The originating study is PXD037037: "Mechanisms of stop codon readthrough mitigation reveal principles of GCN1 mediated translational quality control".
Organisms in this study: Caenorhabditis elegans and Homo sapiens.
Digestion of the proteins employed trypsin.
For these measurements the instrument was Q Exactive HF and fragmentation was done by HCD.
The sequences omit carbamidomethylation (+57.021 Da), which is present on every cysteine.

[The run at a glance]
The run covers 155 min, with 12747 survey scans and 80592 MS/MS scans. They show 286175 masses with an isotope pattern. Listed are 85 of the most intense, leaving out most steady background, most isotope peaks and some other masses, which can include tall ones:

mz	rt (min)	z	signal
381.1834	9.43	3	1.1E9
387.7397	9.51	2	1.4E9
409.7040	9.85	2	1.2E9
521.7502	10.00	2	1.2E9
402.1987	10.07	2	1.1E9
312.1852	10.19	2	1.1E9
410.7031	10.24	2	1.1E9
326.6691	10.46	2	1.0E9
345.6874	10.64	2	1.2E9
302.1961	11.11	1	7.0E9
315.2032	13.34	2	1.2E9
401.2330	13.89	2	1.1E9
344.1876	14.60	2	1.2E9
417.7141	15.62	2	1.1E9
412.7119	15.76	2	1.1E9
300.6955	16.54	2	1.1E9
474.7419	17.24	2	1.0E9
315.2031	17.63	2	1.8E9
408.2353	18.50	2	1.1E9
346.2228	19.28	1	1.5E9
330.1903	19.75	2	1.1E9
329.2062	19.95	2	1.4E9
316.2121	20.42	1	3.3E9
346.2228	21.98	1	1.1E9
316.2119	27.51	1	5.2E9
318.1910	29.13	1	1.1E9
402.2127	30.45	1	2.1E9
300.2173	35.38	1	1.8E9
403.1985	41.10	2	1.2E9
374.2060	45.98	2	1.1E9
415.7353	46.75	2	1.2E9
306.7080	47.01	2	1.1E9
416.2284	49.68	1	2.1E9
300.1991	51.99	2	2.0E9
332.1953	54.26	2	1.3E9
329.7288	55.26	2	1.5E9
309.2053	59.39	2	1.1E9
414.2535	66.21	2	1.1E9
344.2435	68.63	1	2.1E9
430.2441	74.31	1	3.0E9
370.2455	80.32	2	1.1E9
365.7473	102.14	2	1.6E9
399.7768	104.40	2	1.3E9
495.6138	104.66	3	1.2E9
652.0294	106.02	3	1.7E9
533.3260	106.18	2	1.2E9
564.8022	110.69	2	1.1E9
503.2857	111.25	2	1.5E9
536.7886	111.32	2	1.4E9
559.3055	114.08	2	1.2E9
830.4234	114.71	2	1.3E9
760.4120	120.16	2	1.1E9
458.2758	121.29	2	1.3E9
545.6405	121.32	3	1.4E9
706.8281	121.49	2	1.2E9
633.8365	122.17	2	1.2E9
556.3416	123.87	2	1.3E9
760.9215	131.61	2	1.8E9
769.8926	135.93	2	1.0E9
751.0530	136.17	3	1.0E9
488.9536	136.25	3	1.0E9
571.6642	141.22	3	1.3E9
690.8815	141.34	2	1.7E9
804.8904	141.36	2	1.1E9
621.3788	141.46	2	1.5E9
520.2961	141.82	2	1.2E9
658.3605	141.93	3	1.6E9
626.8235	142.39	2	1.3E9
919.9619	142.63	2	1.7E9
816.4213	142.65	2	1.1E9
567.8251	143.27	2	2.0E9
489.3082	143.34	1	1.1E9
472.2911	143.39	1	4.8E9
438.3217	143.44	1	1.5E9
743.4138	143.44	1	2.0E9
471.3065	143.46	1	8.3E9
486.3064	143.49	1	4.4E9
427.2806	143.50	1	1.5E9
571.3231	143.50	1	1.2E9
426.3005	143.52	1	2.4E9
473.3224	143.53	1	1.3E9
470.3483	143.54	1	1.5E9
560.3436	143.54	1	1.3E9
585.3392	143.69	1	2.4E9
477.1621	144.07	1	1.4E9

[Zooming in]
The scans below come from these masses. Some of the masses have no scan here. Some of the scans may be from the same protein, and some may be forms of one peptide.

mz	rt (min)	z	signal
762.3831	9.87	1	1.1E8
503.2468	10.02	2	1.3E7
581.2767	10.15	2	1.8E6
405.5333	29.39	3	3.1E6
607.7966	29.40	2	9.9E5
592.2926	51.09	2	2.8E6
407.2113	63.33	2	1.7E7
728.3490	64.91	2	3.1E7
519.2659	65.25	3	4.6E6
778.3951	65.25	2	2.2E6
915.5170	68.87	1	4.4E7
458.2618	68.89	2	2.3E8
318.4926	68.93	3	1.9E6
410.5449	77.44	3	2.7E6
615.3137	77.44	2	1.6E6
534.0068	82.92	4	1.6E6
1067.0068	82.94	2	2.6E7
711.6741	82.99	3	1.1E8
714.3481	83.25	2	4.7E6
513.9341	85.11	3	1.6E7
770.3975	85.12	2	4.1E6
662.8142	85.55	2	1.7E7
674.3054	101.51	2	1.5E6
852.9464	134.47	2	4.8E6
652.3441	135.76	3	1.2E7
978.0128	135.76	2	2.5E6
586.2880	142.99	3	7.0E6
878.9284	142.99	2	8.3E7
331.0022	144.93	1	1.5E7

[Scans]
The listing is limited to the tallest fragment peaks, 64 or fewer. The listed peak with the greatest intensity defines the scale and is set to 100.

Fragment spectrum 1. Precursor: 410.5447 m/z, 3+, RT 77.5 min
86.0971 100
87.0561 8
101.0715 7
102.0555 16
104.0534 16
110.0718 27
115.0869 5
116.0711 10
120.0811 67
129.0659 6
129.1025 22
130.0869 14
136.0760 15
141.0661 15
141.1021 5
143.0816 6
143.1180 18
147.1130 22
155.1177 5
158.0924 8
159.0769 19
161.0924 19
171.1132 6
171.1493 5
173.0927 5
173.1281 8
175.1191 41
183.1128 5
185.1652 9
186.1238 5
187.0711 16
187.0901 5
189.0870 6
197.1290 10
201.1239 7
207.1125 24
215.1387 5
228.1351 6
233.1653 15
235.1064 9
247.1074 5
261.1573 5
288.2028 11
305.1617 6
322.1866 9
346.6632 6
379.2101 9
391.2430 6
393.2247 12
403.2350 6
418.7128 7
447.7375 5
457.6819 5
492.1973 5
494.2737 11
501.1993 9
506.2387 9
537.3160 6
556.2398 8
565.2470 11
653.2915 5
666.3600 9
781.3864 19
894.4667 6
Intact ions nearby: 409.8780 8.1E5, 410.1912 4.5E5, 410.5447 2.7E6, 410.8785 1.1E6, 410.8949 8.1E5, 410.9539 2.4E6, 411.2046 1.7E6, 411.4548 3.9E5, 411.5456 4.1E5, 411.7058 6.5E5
Possible peptides:
- TSFLDESFRK	99%
Assignments:
147.1130 y1
537.3160 y4
666.3600 y5
781.3864 y6
894.4667 y7
447.7375 y7^2
189.0870 b2
129.1025 y1-18
130.0869 y1-17
161.0924 a2
86.0971 immonium L/I
102.0555 immonium E
120.0811 immonium F

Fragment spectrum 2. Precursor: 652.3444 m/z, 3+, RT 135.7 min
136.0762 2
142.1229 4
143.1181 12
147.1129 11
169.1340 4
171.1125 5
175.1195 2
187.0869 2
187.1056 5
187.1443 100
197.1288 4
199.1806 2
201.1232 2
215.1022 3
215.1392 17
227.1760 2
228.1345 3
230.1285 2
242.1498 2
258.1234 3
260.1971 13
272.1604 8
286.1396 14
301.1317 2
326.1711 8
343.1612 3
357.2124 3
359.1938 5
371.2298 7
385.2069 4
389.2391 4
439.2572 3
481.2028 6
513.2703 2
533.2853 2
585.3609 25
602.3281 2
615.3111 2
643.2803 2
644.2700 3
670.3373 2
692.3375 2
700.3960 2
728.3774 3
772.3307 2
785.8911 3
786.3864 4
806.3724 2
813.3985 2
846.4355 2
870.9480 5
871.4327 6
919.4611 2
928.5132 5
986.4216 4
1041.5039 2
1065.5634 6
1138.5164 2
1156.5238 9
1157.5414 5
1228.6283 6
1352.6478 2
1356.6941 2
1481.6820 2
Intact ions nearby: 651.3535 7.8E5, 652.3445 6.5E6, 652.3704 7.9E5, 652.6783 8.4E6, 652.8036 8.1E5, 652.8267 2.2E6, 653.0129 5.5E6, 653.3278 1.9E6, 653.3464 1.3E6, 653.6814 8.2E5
Possible peptides:
- TLGIDVQYHDLDPVELK	99%
Assignments:
147.1129 y1
260.1971 y2
389.2391 y3
585.3609 y5
700.3960 y6
1065.5634 y9
533.2853 y9^2
1228.6283 y10
1356.6941 y11
728.3774 y12^2
785.8911 y13^2
870.9480 y15^2
215.1392 b2
272.1604 b3
371.2298 y3-18
670.3373 y11-17^2
197.1288 b2-18
1352.6478 b12-18
187.1443 a2
143.1181 LG-28 internal
171.1125 LG internal
215.1022 DV internal
228.1345 VQ internal
286.1396 GID internal
301.1317 YH internal
326.1711 LDP internal
343.1612 DVQ internal
385.2069 GIDV internal
439.2572 PVEL internal
481.2028 HDLD internal
136.0762 immonium Y
786.3864 y13^2 13C

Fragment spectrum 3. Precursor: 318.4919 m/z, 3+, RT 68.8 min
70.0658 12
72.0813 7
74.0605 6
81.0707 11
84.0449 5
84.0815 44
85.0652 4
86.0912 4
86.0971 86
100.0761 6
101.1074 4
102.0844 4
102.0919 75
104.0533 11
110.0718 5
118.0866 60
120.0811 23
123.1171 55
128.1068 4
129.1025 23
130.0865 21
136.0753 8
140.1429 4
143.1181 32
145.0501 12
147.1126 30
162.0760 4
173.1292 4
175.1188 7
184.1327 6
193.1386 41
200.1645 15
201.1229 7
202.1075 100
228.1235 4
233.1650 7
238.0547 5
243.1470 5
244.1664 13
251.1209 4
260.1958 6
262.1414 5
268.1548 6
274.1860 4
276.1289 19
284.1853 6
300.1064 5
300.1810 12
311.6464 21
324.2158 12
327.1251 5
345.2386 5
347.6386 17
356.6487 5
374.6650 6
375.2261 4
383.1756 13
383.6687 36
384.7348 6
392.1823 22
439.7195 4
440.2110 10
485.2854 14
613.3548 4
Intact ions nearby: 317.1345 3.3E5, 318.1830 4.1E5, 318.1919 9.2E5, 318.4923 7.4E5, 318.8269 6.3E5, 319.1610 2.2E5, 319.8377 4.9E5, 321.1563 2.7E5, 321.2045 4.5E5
Possible peptides:
- GLIQEDLK + a calcium ion in place of two protons (+37.947 Da) (site open)	85%
Assignments:
147.1126 y1
74.0605 y1^2
260.1958 y2
375.2261 y3
392.1823 y6^2
129.1025 y1-18
130.0865 y1-17
327.1251 y5-17^2
383.1756 y6-18^2
383.6687 y6-17^2
439.7195 y7-18^2
440.2110 y7-17^2
143.1181 a2
84.0449 immonium Q-17
84.0815 immonium K-17
86.0971 immonium L/I
101.1074 immonium K

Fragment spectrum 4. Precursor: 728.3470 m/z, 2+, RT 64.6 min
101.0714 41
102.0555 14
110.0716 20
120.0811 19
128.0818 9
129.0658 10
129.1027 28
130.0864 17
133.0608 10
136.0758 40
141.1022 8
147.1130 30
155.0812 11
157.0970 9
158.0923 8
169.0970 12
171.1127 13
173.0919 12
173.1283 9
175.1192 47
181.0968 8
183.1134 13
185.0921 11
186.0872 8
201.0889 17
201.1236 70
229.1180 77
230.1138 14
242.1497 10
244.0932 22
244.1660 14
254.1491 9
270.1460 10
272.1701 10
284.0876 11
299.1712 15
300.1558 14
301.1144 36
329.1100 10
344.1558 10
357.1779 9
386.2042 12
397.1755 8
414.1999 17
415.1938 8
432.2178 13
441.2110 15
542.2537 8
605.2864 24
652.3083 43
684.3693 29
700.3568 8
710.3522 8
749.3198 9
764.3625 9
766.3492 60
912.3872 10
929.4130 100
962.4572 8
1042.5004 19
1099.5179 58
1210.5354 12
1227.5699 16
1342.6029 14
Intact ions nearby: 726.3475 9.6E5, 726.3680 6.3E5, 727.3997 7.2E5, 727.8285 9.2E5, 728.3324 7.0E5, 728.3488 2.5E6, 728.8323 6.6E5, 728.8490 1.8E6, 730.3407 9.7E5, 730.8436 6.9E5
Possible peptides:
- IDQGLYNGYQER	99%
Assignments:
175.1192 y1
432.2178 y3
652.3083 y5
766.3492 y6
929.4130 y7
1042.5004 y8
1099.5179 y9
1227.5699 y10
1342.6029 y11
229.1180 b2
357.1779 b3
414.1999 b4
158.0923 y1-17
415.1938 y3-17
749.3198 y6-17
912.3872 y7-17
605.2864 y10-18^2
397.1755 b4-17
201.1236 a2
386.2042 a4
171.1127 GL internal
186.0872 QG internal
244.0932 DQ internal
299.1712 QGL internal
301.1144 DQG internal
101.0714 immonium Q
102.0555 immonium E
136.0758 immonium Y

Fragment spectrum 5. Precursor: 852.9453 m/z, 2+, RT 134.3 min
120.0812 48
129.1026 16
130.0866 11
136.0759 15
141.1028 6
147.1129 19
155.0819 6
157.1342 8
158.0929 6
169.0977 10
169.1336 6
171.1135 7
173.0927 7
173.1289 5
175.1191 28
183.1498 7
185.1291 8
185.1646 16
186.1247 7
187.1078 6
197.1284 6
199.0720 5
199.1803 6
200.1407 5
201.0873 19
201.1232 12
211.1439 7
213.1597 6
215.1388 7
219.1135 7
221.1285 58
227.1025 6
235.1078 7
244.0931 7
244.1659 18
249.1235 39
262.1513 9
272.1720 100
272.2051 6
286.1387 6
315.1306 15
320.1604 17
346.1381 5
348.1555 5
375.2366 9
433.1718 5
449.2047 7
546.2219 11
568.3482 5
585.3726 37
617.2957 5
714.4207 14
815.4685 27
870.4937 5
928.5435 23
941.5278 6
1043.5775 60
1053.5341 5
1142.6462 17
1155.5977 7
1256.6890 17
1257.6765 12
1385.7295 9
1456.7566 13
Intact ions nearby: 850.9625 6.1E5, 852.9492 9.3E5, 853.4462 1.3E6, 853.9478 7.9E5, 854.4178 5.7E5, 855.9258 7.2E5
Possible peptides:
- TFAENVDLTEPILSR	99%
Assignments:
175.1191 y1
262.1513 y2
375.2366 y3
585.3726 y5
714.4207 y6
815.4685 y7
928.5435 y8
1043.5775 y9
1142.6462 y10
1256.6890 y11
1385.7295 y12
1456.7566 y13
249.1235 b2
320.1604 b3
449.2047 b4
158.0929 y1-17
568.3482 y5-17
546.2219 b5-17
221.1285 a2
173.0927 AE-28 internal
173.1289 LS-28 internal
183.1498 PI-28 internal
197.1284 LT-18 internal
201.0873 AE internal
201.1232 LS internal
211.1439 PI internal
215.1388 LT internal
219.1135 FA internal
227.1025 EP internal
244.0931 EN internal
315.1306 AEN internal
348.1555 FAE internal
120.0812 immonium F

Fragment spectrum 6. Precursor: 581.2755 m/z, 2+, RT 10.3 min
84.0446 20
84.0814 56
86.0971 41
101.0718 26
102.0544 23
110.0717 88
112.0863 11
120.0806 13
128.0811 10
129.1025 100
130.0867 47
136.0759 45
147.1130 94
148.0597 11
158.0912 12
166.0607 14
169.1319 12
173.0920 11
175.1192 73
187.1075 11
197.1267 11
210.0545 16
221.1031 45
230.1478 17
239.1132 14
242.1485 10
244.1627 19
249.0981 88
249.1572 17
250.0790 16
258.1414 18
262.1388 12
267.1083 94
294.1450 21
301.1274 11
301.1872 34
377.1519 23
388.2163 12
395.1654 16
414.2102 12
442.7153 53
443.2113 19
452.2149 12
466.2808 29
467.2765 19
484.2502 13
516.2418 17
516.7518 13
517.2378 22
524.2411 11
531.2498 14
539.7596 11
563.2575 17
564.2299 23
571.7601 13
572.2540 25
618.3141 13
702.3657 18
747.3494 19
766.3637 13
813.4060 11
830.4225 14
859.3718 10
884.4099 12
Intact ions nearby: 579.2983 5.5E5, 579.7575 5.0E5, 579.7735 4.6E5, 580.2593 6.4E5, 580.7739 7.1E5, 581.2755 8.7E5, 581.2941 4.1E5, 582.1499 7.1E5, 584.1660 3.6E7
Possible peptides:
- EHQNSLSAM(ox)K isolated at M+1	99%
Assignments:
147.1130 y1
294.1450 y2
452.2149 y4
766.3637 y7
516.2418 y9^2
267.1083 b2
395.1654 b3
129.1025 y1-18
130.0867 y1-17
230.1478 y2-64
301.1872 y3-64
388.2163 y4-64
484.2502 y9-64^2
249.0981 b2-18
377.1519 b3-18
102.0544 a1
239.1132 a2
571.7601 parent-18^2
572.2540 parent-17^2
84.0446 immonium E-18
84.0814 immonium K-17
86.0971 immonium L/I
101.0718 immonium Q
110.0717 immonium H

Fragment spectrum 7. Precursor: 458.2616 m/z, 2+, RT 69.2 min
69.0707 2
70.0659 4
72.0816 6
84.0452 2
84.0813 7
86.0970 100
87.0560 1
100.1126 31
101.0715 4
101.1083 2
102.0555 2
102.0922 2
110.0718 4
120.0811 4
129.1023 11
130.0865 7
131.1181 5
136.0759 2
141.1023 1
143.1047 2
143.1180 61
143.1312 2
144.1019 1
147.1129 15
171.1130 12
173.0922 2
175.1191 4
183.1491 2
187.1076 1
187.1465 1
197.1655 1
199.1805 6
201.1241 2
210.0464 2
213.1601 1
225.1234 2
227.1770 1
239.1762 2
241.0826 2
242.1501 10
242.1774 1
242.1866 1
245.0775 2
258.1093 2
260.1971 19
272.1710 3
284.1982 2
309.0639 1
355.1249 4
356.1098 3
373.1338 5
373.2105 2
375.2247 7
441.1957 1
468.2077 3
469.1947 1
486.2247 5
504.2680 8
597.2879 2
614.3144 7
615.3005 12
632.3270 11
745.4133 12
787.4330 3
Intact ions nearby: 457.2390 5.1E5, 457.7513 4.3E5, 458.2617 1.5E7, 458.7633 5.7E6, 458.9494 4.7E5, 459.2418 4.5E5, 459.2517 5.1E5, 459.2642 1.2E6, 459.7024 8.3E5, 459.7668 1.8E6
Against scan 3, the neutral mass is about 37.95 Da lighter. Recurring here: scan 3's y1, y2 and y3. Moved by the same mass, divided by the ion's charge: scan 3's y6^2 to 373.2105.
Possible peptides:
- GLIQEDLK	99%
Assignments:
147.1129 y1
260.1971 y2
375.2247 y3
504.2680 y4
632.3270 y5
745.4133 y6
373.2105 y6^2
171.1130 b2
284.1982 b3
129.1023 y1-18
130.0865 y1-17
242.1866 y2-18
614.3144 y5-18
615.3005 y5-17
143.1180 a2
199.1805 LI-28 internal
227.1770 LI internal
242.1501 IQ internal
245.0775 ED internal
258.1093 QE internal
355.1249 QED-18 internal
373.1338 QED internal
486.2247 IQED internal
84.0452 immonium E-18
84.0813 immonium K-17
86.0970 immonium L/I
101.0715 immonium Q
101.1083 immonium K
102.0555 immonium E

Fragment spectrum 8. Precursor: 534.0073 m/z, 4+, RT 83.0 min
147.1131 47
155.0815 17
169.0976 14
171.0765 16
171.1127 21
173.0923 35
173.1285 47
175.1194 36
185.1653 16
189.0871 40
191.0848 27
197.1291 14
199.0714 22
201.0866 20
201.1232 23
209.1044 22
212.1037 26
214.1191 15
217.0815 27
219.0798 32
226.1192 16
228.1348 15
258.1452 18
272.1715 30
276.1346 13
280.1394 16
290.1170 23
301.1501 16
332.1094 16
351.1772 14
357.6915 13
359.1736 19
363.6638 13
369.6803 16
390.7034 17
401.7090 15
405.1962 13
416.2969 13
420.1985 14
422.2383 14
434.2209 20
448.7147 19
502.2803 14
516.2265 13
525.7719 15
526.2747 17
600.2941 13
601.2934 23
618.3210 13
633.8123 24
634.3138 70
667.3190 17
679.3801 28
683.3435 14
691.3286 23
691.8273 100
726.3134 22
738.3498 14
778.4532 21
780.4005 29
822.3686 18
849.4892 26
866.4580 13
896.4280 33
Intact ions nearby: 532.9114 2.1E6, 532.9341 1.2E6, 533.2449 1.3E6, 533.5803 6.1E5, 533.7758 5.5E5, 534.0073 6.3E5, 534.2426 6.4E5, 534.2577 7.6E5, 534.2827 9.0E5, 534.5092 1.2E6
Possible peptides:
- AHAASTQAAAATDDAPNFFQK	99%
Assignments:
147.1131 y1
422.2383 y3
683.3435 y5
780.4005 y6
390.7034 y6^2
209.1044 b2
280.1394 b3
351.1772 b4
667.3190 b7
738.3498 b8
369.6803 b8^2
405.1962 b9^2
258.1452 y2-17
420.1985 b5-18

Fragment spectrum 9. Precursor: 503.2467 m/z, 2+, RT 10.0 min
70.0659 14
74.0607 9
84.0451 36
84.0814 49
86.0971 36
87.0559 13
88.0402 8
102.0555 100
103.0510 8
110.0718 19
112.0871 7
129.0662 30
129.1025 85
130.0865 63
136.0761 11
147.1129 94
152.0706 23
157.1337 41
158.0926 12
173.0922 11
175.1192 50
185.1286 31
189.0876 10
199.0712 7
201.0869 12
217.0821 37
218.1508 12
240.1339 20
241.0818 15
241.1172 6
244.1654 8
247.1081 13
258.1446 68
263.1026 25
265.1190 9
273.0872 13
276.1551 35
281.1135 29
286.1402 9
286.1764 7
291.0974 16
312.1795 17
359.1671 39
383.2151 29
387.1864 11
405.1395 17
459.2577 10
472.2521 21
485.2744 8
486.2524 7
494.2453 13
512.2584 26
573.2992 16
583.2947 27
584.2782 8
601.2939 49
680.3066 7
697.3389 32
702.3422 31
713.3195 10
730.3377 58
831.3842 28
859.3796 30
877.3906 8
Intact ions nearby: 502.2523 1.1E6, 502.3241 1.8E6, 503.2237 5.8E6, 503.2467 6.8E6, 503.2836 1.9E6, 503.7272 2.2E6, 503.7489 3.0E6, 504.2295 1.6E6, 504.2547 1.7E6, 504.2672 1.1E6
Possible peptides:
- RSDLEEEK	99%
Assignments:
147.1129 y1
276.1551 y2
359.1671 b3
472.2521 b4
601.2939 b5
730.3377 b6
859.3796 b7
129.1025 y1-18
130.0865 y1-17
258.1446 y2-18
387.1864 y3-18
573.2992 a5
702.3422 a6
831.3842 a7
494.2453 parent-18^2
84.0451 immonium E-18
84.0814 immonium K-17
86.0971 immonium L/I
88.0402 immonium D
102.0555 immonium E
112.0871 immonium R-17

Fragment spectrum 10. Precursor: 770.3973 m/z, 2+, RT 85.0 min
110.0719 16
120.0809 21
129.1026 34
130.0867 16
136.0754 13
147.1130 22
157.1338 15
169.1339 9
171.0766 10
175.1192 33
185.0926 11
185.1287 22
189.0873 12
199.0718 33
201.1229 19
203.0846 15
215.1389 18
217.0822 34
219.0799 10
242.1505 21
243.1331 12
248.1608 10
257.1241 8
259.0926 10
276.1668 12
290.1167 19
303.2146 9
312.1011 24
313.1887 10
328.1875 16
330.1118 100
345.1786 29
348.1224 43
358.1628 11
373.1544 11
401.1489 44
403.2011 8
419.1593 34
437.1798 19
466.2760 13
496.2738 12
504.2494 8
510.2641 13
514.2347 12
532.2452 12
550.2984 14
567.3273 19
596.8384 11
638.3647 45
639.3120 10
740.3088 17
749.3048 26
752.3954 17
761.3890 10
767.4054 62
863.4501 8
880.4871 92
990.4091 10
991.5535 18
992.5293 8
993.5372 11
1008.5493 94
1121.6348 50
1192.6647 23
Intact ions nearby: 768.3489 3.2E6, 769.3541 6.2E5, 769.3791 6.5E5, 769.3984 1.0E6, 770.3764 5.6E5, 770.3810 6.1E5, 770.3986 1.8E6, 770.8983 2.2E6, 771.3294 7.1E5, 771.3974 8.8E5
Possible peptides:
- ESMALQLEATYRK	99%
Assignments:
147.1130 y1
303.2146 y2
466.2760 y3
567.3273 y4
638.3647 y5
767.4054 y6
880.4871 y7
1008.5493 y8
1121.6348 y9
1192.6647 y10
596.8384 y10^2
217.0822 b2
348.1224 b3
419.1593 b4
532.2452 b5
129.1026 y1-18
130.0867 y1-17
550.2984 y4-17
199.0718 b2-18
330.1118 b3-18
401.1489 b4-18
514.2347 b5-18
189.0873 a2
504.2494 a5
761.3890 parent-18^2
157.1338 AL-28 internal
185.1287 AL internal
203.0846 MA internal
215.1389 LE-28 internal
219.0799 SM internal
242.1505 LQ internal
243.1331 LE internal
290.1167 SMA internal
313.1887 ALQ internal
403.2011 SMAL internal
136.0754 immonium Y

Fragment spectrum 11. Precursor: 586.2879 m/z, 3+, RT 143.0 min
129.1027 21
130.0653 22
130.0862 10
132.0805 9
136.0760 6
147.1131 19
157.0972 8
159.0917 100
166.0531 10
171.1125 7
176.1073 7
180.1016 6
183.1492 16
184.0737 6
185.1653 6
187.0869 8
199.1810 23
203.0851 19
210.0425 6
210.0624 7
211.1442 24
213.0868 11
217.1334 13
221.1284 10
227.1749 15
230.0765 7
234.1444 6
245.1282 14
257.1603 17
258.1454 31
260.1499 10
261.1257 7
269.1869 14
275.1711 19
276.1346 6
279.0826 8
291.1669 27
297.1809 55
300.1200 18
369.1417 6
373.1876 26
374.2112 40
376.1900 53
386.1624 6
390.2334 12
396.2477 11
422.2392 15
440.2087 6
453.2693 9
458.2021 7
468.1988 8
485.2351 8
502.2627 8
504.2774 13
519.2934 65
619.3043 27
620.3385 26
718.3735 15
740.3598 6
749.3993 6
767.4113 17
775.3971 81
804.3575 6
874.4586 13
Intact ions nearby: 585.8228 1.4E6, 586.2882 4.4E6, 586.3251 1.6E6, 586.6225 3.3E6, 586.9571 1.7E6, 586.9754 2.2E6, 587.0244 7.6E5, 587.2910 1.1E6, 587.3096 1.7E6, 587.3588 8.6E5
Possible peptides:
- LLM(ox)MPDSWFTPFQK	95%
Assignments:
147.1131 y1
275.1711 y2
422.2392 y3
519.2934 y4
260.1499 y4^2
620.3385 y5
767.4113 y6
227.1749 b2
374.2112 b3
804.3575 b7
129.1027 y1-18
130.0862 y1-17
257.1603 y2-18
258.1454 y2-17
502.2627 y4-17
749.3993 y6-18
740.3598 b7-64
199.1810 a2
300.1200 PDS internal
373.1876 PFQ internal
159.0917 immonium W

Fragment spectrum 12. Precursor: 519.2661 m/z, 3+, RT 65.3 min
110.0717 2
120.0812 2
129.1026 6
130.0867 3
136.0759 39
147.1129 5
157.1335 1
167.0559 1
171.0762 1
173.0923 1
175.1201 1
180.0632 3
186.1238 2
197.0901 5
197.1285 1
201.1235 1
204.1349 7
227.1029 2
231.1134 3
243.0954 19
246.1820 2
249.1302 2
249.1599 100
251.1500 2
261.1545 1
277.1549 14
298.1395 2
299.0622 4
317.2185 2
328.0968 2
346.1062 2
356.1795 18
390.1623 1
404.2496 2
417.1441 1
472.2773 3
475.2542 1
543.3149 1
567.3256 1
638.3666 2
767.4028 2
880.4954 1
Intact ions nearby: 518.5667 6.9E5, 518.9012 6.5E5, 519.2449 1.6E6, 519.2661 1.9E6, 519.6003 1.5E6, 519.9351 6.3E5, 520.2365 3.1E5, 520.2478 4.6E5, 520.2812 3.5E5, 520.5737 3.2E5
Against scan 10, this peptide measures about 16.00 Da heavier. The peaks in common include that scan's y1, y4, y5, y6 and y7.
Possible peptides:
- ESM(ox)ALQLEATYRK	90%
Assignments:
147.1129 y1
567.3256 y4
638.3666 y5
767.4028 y6
880.4954 y7
129.1026 y1-18
130.0867 y1-17
346.1062 b3-18
417.1441 b4-18
136.0759 immonium Y

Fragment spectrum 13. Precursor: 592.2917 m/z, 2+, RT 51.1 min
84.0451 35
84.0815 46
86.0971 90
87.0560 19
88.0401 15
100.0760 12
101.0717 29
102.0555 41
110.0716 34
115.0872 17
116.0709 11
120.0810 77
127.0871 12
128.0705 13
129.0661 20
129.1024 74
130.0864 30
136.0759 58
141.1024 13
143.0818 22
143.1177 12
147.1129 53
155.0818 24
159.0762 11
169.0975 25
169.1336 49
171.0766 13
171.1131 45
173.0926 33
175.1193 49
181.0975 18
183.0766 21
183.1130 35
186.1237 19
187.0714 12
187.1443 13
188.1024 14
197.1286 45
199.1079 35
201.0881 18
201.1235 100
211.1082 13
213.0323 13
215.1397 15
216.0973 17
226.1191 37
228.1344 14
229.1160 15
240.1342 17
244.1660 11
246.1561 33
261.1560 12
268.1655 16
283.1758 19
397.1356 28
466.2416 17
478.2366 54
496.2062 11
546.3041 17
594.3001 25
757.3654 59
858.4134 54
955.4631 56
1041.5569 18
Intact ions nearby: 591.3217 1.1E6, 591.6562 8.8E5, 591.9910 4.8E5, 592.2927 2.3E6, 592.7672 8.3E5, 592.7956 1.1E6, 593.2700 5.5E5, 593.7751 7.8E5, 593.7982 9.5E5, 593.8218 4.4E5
Possible peptides:
- EVPTYQQYR	99%
Assignments:
175.1193 y1
466.2416 y3
594.3001 y4
757.3654 y5
858.4134 y6
955.4631 y7
478.2366 y7^2
229.1160 b2
211.1082 b2-18
102.0555 a1
201.1235 a2
84.0451 immonium E-18
101.0717 immonium Q
136.0759 immonium Y

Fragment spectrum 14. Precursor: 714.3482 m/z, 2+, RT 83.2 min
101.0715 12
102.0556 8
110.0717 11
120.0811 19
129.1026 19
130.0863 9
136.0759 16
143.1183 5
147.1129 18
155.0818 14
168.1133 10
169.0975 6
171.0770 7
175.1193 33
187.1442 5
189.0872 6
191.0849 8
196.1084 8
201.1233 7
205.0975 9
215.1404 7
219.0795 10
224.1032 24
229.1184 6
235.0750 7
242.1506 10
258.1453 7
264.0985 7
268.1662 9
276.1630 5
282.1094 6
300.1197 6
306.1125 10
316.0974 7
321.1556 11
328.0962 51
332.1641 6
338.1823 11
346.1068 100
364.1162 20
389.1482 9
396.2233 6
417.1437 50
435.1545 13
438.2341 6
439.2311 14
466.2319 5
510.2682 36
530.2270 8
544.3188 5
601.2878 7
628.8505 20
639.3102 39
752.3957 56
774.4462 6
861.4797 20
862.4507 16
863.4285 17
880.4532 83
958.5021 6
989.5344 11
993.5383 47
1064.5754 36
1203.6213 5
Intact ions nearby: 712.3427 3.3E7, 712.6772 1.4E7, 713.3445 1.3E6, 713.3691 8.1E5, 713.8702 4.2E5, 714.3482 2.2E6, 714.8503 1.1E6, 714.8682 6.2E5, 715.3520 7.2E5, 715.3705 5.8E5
Relative to scan 12, the neutral mass is about 128.09 Da lighter. Moved by the same mass: that scan's y4 to 439.2311 (y3 here), y5 to 510.2682 (y4 here), y6 to 639.3102 (y5 here), y7 to 752.3957 (y6 here).
Possible peptides:
- ESM(ox)ALQLEATYR	99%
Assignments:
175.1193 y1
338.1823 y2
439.2311 y3
510.2682 y4
639.3102 y5
752.3957 y6
880.4532 y7
993.5383 y8
1064.5754 y9
364.1162 b3
435.1545 b4
321.1556 y2-17
862.4507 y7-18
863.4285 y7-17
300.1197 b3-64
346.1068 b3-18
417.1437 b4-18
530.2270 b5-18
102.0556 a1
189.0872 a2
191.0849 M(ox)A-28 internal
219.0795 M(ox)A internal
235.0750 SM(ox) internal
242.1506 LQ internal
306.1125 SM(ox)A internal
332.1641 M(ox)AL internal
101.0715 immonium Q
136.0759 immonium Y

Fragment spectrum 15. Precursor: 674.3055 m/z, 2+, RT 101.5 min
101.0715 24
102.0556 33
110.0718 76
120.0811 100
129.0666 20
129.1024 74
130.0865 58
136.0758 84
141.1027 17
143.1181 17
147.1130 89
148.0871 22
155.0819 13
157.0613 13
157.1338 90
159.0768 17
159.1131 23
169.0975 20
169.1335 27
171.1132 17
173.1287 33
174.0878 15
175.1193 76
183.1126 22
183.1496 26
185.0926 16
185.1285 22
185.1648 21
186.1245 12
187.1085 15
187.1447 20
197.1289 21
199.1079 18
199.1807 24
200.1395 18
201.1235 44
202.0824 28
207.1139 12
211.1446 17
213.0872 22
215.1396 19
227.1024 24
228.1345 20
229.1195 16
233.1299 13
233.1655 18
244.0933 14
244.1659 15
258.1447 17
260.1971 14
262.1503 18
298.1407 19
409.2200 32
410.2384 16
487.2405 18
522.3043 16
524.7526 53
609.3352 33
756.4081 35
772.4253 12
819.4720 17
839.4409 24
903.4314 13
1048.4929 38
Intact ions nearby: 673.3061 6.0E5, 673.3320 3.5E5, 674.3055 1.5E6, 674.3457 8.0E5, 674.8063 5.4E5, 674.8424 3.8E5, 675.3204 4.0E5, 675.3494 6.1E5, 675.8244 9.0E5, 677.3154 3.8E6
Possible peptides:
- NSNEM(ox)FSIFSR	99%
Assignments:
175.1193 y1
262.1503 y2
409.2200 y3
522.3043 y4
609.3352 y5
756.4081 y6
202.0824 b2
839.4409 y7-64
174.0878 a2
102.0556 immonium E
120.0811 immonium F

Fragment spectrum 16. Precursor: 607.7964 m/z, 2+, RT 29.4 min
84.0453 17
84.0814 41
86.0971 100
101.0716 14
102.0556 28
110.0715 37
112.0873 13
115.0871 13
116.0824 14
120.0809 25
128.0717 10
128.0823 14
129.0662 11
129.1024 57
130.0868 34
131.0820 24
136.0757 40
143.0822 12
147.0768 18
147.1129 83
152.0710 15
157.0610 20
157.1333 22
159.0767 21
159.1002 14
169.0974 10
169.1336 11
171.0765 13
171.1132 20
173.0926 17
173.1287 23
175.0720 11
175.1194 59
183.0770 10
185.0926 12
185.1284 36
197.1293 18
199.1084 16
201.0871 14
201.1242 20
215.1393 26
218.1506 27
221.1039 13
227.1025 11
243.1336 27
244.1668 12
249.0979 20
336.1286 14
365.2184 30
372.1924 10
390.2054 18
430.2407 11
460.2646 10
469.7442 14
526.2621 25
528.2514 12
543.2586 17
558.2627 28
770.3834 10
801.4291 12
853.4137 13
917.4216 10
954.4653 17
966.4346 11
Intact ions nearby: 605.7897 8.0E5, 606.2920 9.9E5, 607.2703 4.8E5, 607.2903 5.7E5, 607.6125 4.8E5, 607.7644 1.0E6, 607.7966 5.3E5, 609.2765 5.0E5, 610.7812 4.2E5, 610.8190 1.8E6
Possible peptides:
- VPTM(ox)EIESHR	99%
Assignments:
175.1194 y1
528.2514 y4
770.3834 y6
917.4216 y7
558.2627 y9^2
197.1293 b2
853.4137 y7-64
954.4653 y8-64
526.2621 y9-64^2
169.1336 a2
84.0453 immonium E-18
86.0971 immonium L/I
102.0556 immonium E
110.0715 immonium H
112.0873 immonium R-17

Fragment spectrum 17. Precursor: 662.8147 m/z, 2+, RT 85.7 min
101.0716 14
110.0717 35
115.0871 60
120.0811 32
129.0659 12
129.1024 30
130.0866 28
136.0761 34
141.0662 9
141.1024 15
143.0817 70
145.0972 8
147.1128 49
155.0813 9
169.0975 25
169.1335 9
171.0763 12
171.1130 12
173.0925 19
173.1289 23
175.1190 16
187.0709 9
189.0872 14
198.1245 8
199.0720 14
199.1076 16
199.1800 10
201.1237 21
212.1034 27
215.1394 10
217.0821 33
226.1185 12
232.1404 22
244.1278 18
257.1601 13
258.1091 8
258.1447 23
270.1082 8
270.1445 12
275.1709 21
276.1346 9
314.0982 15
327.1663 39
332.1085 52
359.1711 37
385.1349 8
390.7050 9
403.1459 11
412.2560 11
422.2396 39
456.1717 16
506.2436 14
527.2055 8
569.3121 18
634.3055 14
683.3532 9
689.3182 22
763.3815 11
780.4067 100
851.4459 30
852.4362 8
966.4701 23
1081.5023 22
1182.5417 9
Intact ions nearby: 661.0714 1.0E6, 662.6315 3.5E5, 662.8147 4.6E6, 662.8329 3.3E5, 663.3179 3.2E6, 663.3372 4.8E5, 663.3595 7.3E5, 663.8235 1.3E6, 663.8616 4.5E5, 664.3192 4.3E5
Compared with scan 8, the neutral mass is about 808.39 Da lighter. The peaks in common include scan 8's y1, y3, y5, y6 and y6^2.
Possible peptides:
- AATDDAPNFFQK	99%
Assignments:
147.1128 y1
275.1709 y2
422.2396 y3
569.3121 y4
683.3532 y5
780.4067 y6
390.7050 y6^2
851.4459 y7
966.4701 y8
1081.5023 y9
1182.5417 y10
143.0817 b2
244.1278 b3
129.1024 y1-18
130.0866 y1-17
257.1601 y2-18
258.1447 y2-17
763.3815 y6-17
226.1185 b3-18
456.1717 b5-18
527.2055 b6-18
115.0871 a2
141.1024 AP-28 internal
145.0972 AT-28 internal
155.0813 AT-18 internal
169.0975 AP internal
173.0925 AT internal
187.0709 DA internal
189.0872 TD-28 internal
199.0720 TD-18 internal
212.1034 PN internal
217.0821 TD internal
276.1346 FQ internal
314.0982 TDD-18 internal
332.1085 TDD internal
359.1711 PNF internal
403.1459 ATDD internal
506.2436 PNFF internal
101.0716 immonium Q
120.0811 immonium F

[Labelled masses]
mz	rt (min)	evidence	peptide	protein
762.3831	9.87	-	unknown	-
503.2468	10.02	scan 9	RSDLEEEK	dhc-1
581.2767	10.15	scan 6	EHQNSLSAM(ox)K isolated at M+1	dhc-1
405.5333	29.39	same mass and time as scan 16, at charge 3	VPTM(ox)EIESHR	dhc-1
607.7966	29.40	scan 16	VPTM(ox)EIESHR	dhc-1
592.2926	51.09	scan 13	EVPTYQQYR	lam-2
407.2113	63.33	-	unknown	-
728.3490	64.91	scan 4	IDQGLYNGYQER	asb-2
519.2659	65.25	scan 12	ESM(ox)ALQLEATYRK	asb-2
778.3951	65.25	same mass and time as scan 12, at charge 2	ESM(ox)ALQLEATYRK	asb-2
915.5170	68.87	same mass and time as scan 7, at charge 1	GLIQEDLK	asb-2 (or a close relative)
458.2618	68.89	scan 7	GLIQEDLK	asb-2 (or a close relative)
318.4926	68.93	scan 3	GLIQEDLK and a calcium ion in place of two protons (+37.947 Da), position not fixed by the fragments	asb-2 (or a close relative)
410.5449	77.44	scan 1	TSFLDESFRK	dhc-1
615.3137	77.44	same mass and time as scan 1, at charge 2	TSFLDESFRK	dhc-1
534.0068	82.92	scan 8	AHAASTQAAAATDDAPNFFQK	asb-2
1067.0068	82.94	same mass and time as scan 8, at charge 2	AHAASTQAAAATDDAPNFFQK	asb-2
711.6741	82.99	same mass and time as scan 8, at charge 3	AHAASTQAAAATDDAPNFFQK	asb-2
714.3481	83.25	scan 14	ESM(ox)ALQLEATYR	asb-2
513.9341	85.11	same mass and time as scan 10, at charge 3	ESMALQLEATYRK	asb-2
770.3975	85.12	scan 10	ESMALQLEATYRK	asb-2
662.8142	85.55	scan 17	AATDDAPNFFQK	asb-2
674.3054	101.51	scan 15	NSNEM(ox)FSIFSR	dhc-1
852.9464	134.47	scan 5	TFAENVDLTEPILSR	mcm-2
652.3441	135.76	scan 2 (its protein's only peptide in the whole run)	TLGIDVQYHDLDPVELK	mrpl-11 (rests on one peptide)
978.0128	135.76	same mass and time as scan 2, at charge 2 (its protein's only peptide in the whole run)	TLGIDVQYHDLDPVELK	mrpl-11 (rests on one peptide)
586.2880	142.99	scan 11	LLM(ox)MPDSWFTPFQK	asb-2
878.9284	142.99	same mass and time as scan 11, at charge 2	LLM(ox)MPDSWFTPFQK	asb-2
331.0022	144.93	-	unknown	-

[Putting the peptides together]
- Scans 1, 6, 9, 15 and 16: 5 peptides of Dynein heavy chain, cytoplasmic (dhc-1, Q19020). These scans cover residues 559-569, 1466-1475, 2494-2503, 3134-3141 and 3555-3564 of its 4568 residues.
- Scans 3, 4, 7, 8, 10, 11, 12, 14 and 17: 7 peptides of ATP synthase F(0) complex subunit B2, mitochondrial (asb-2, Q19126). These scans cover residues 23-43, 109-122, 173-184, 190-197 and 226-238 of its 305 residues. 1 of the peptides could also come from a close relative.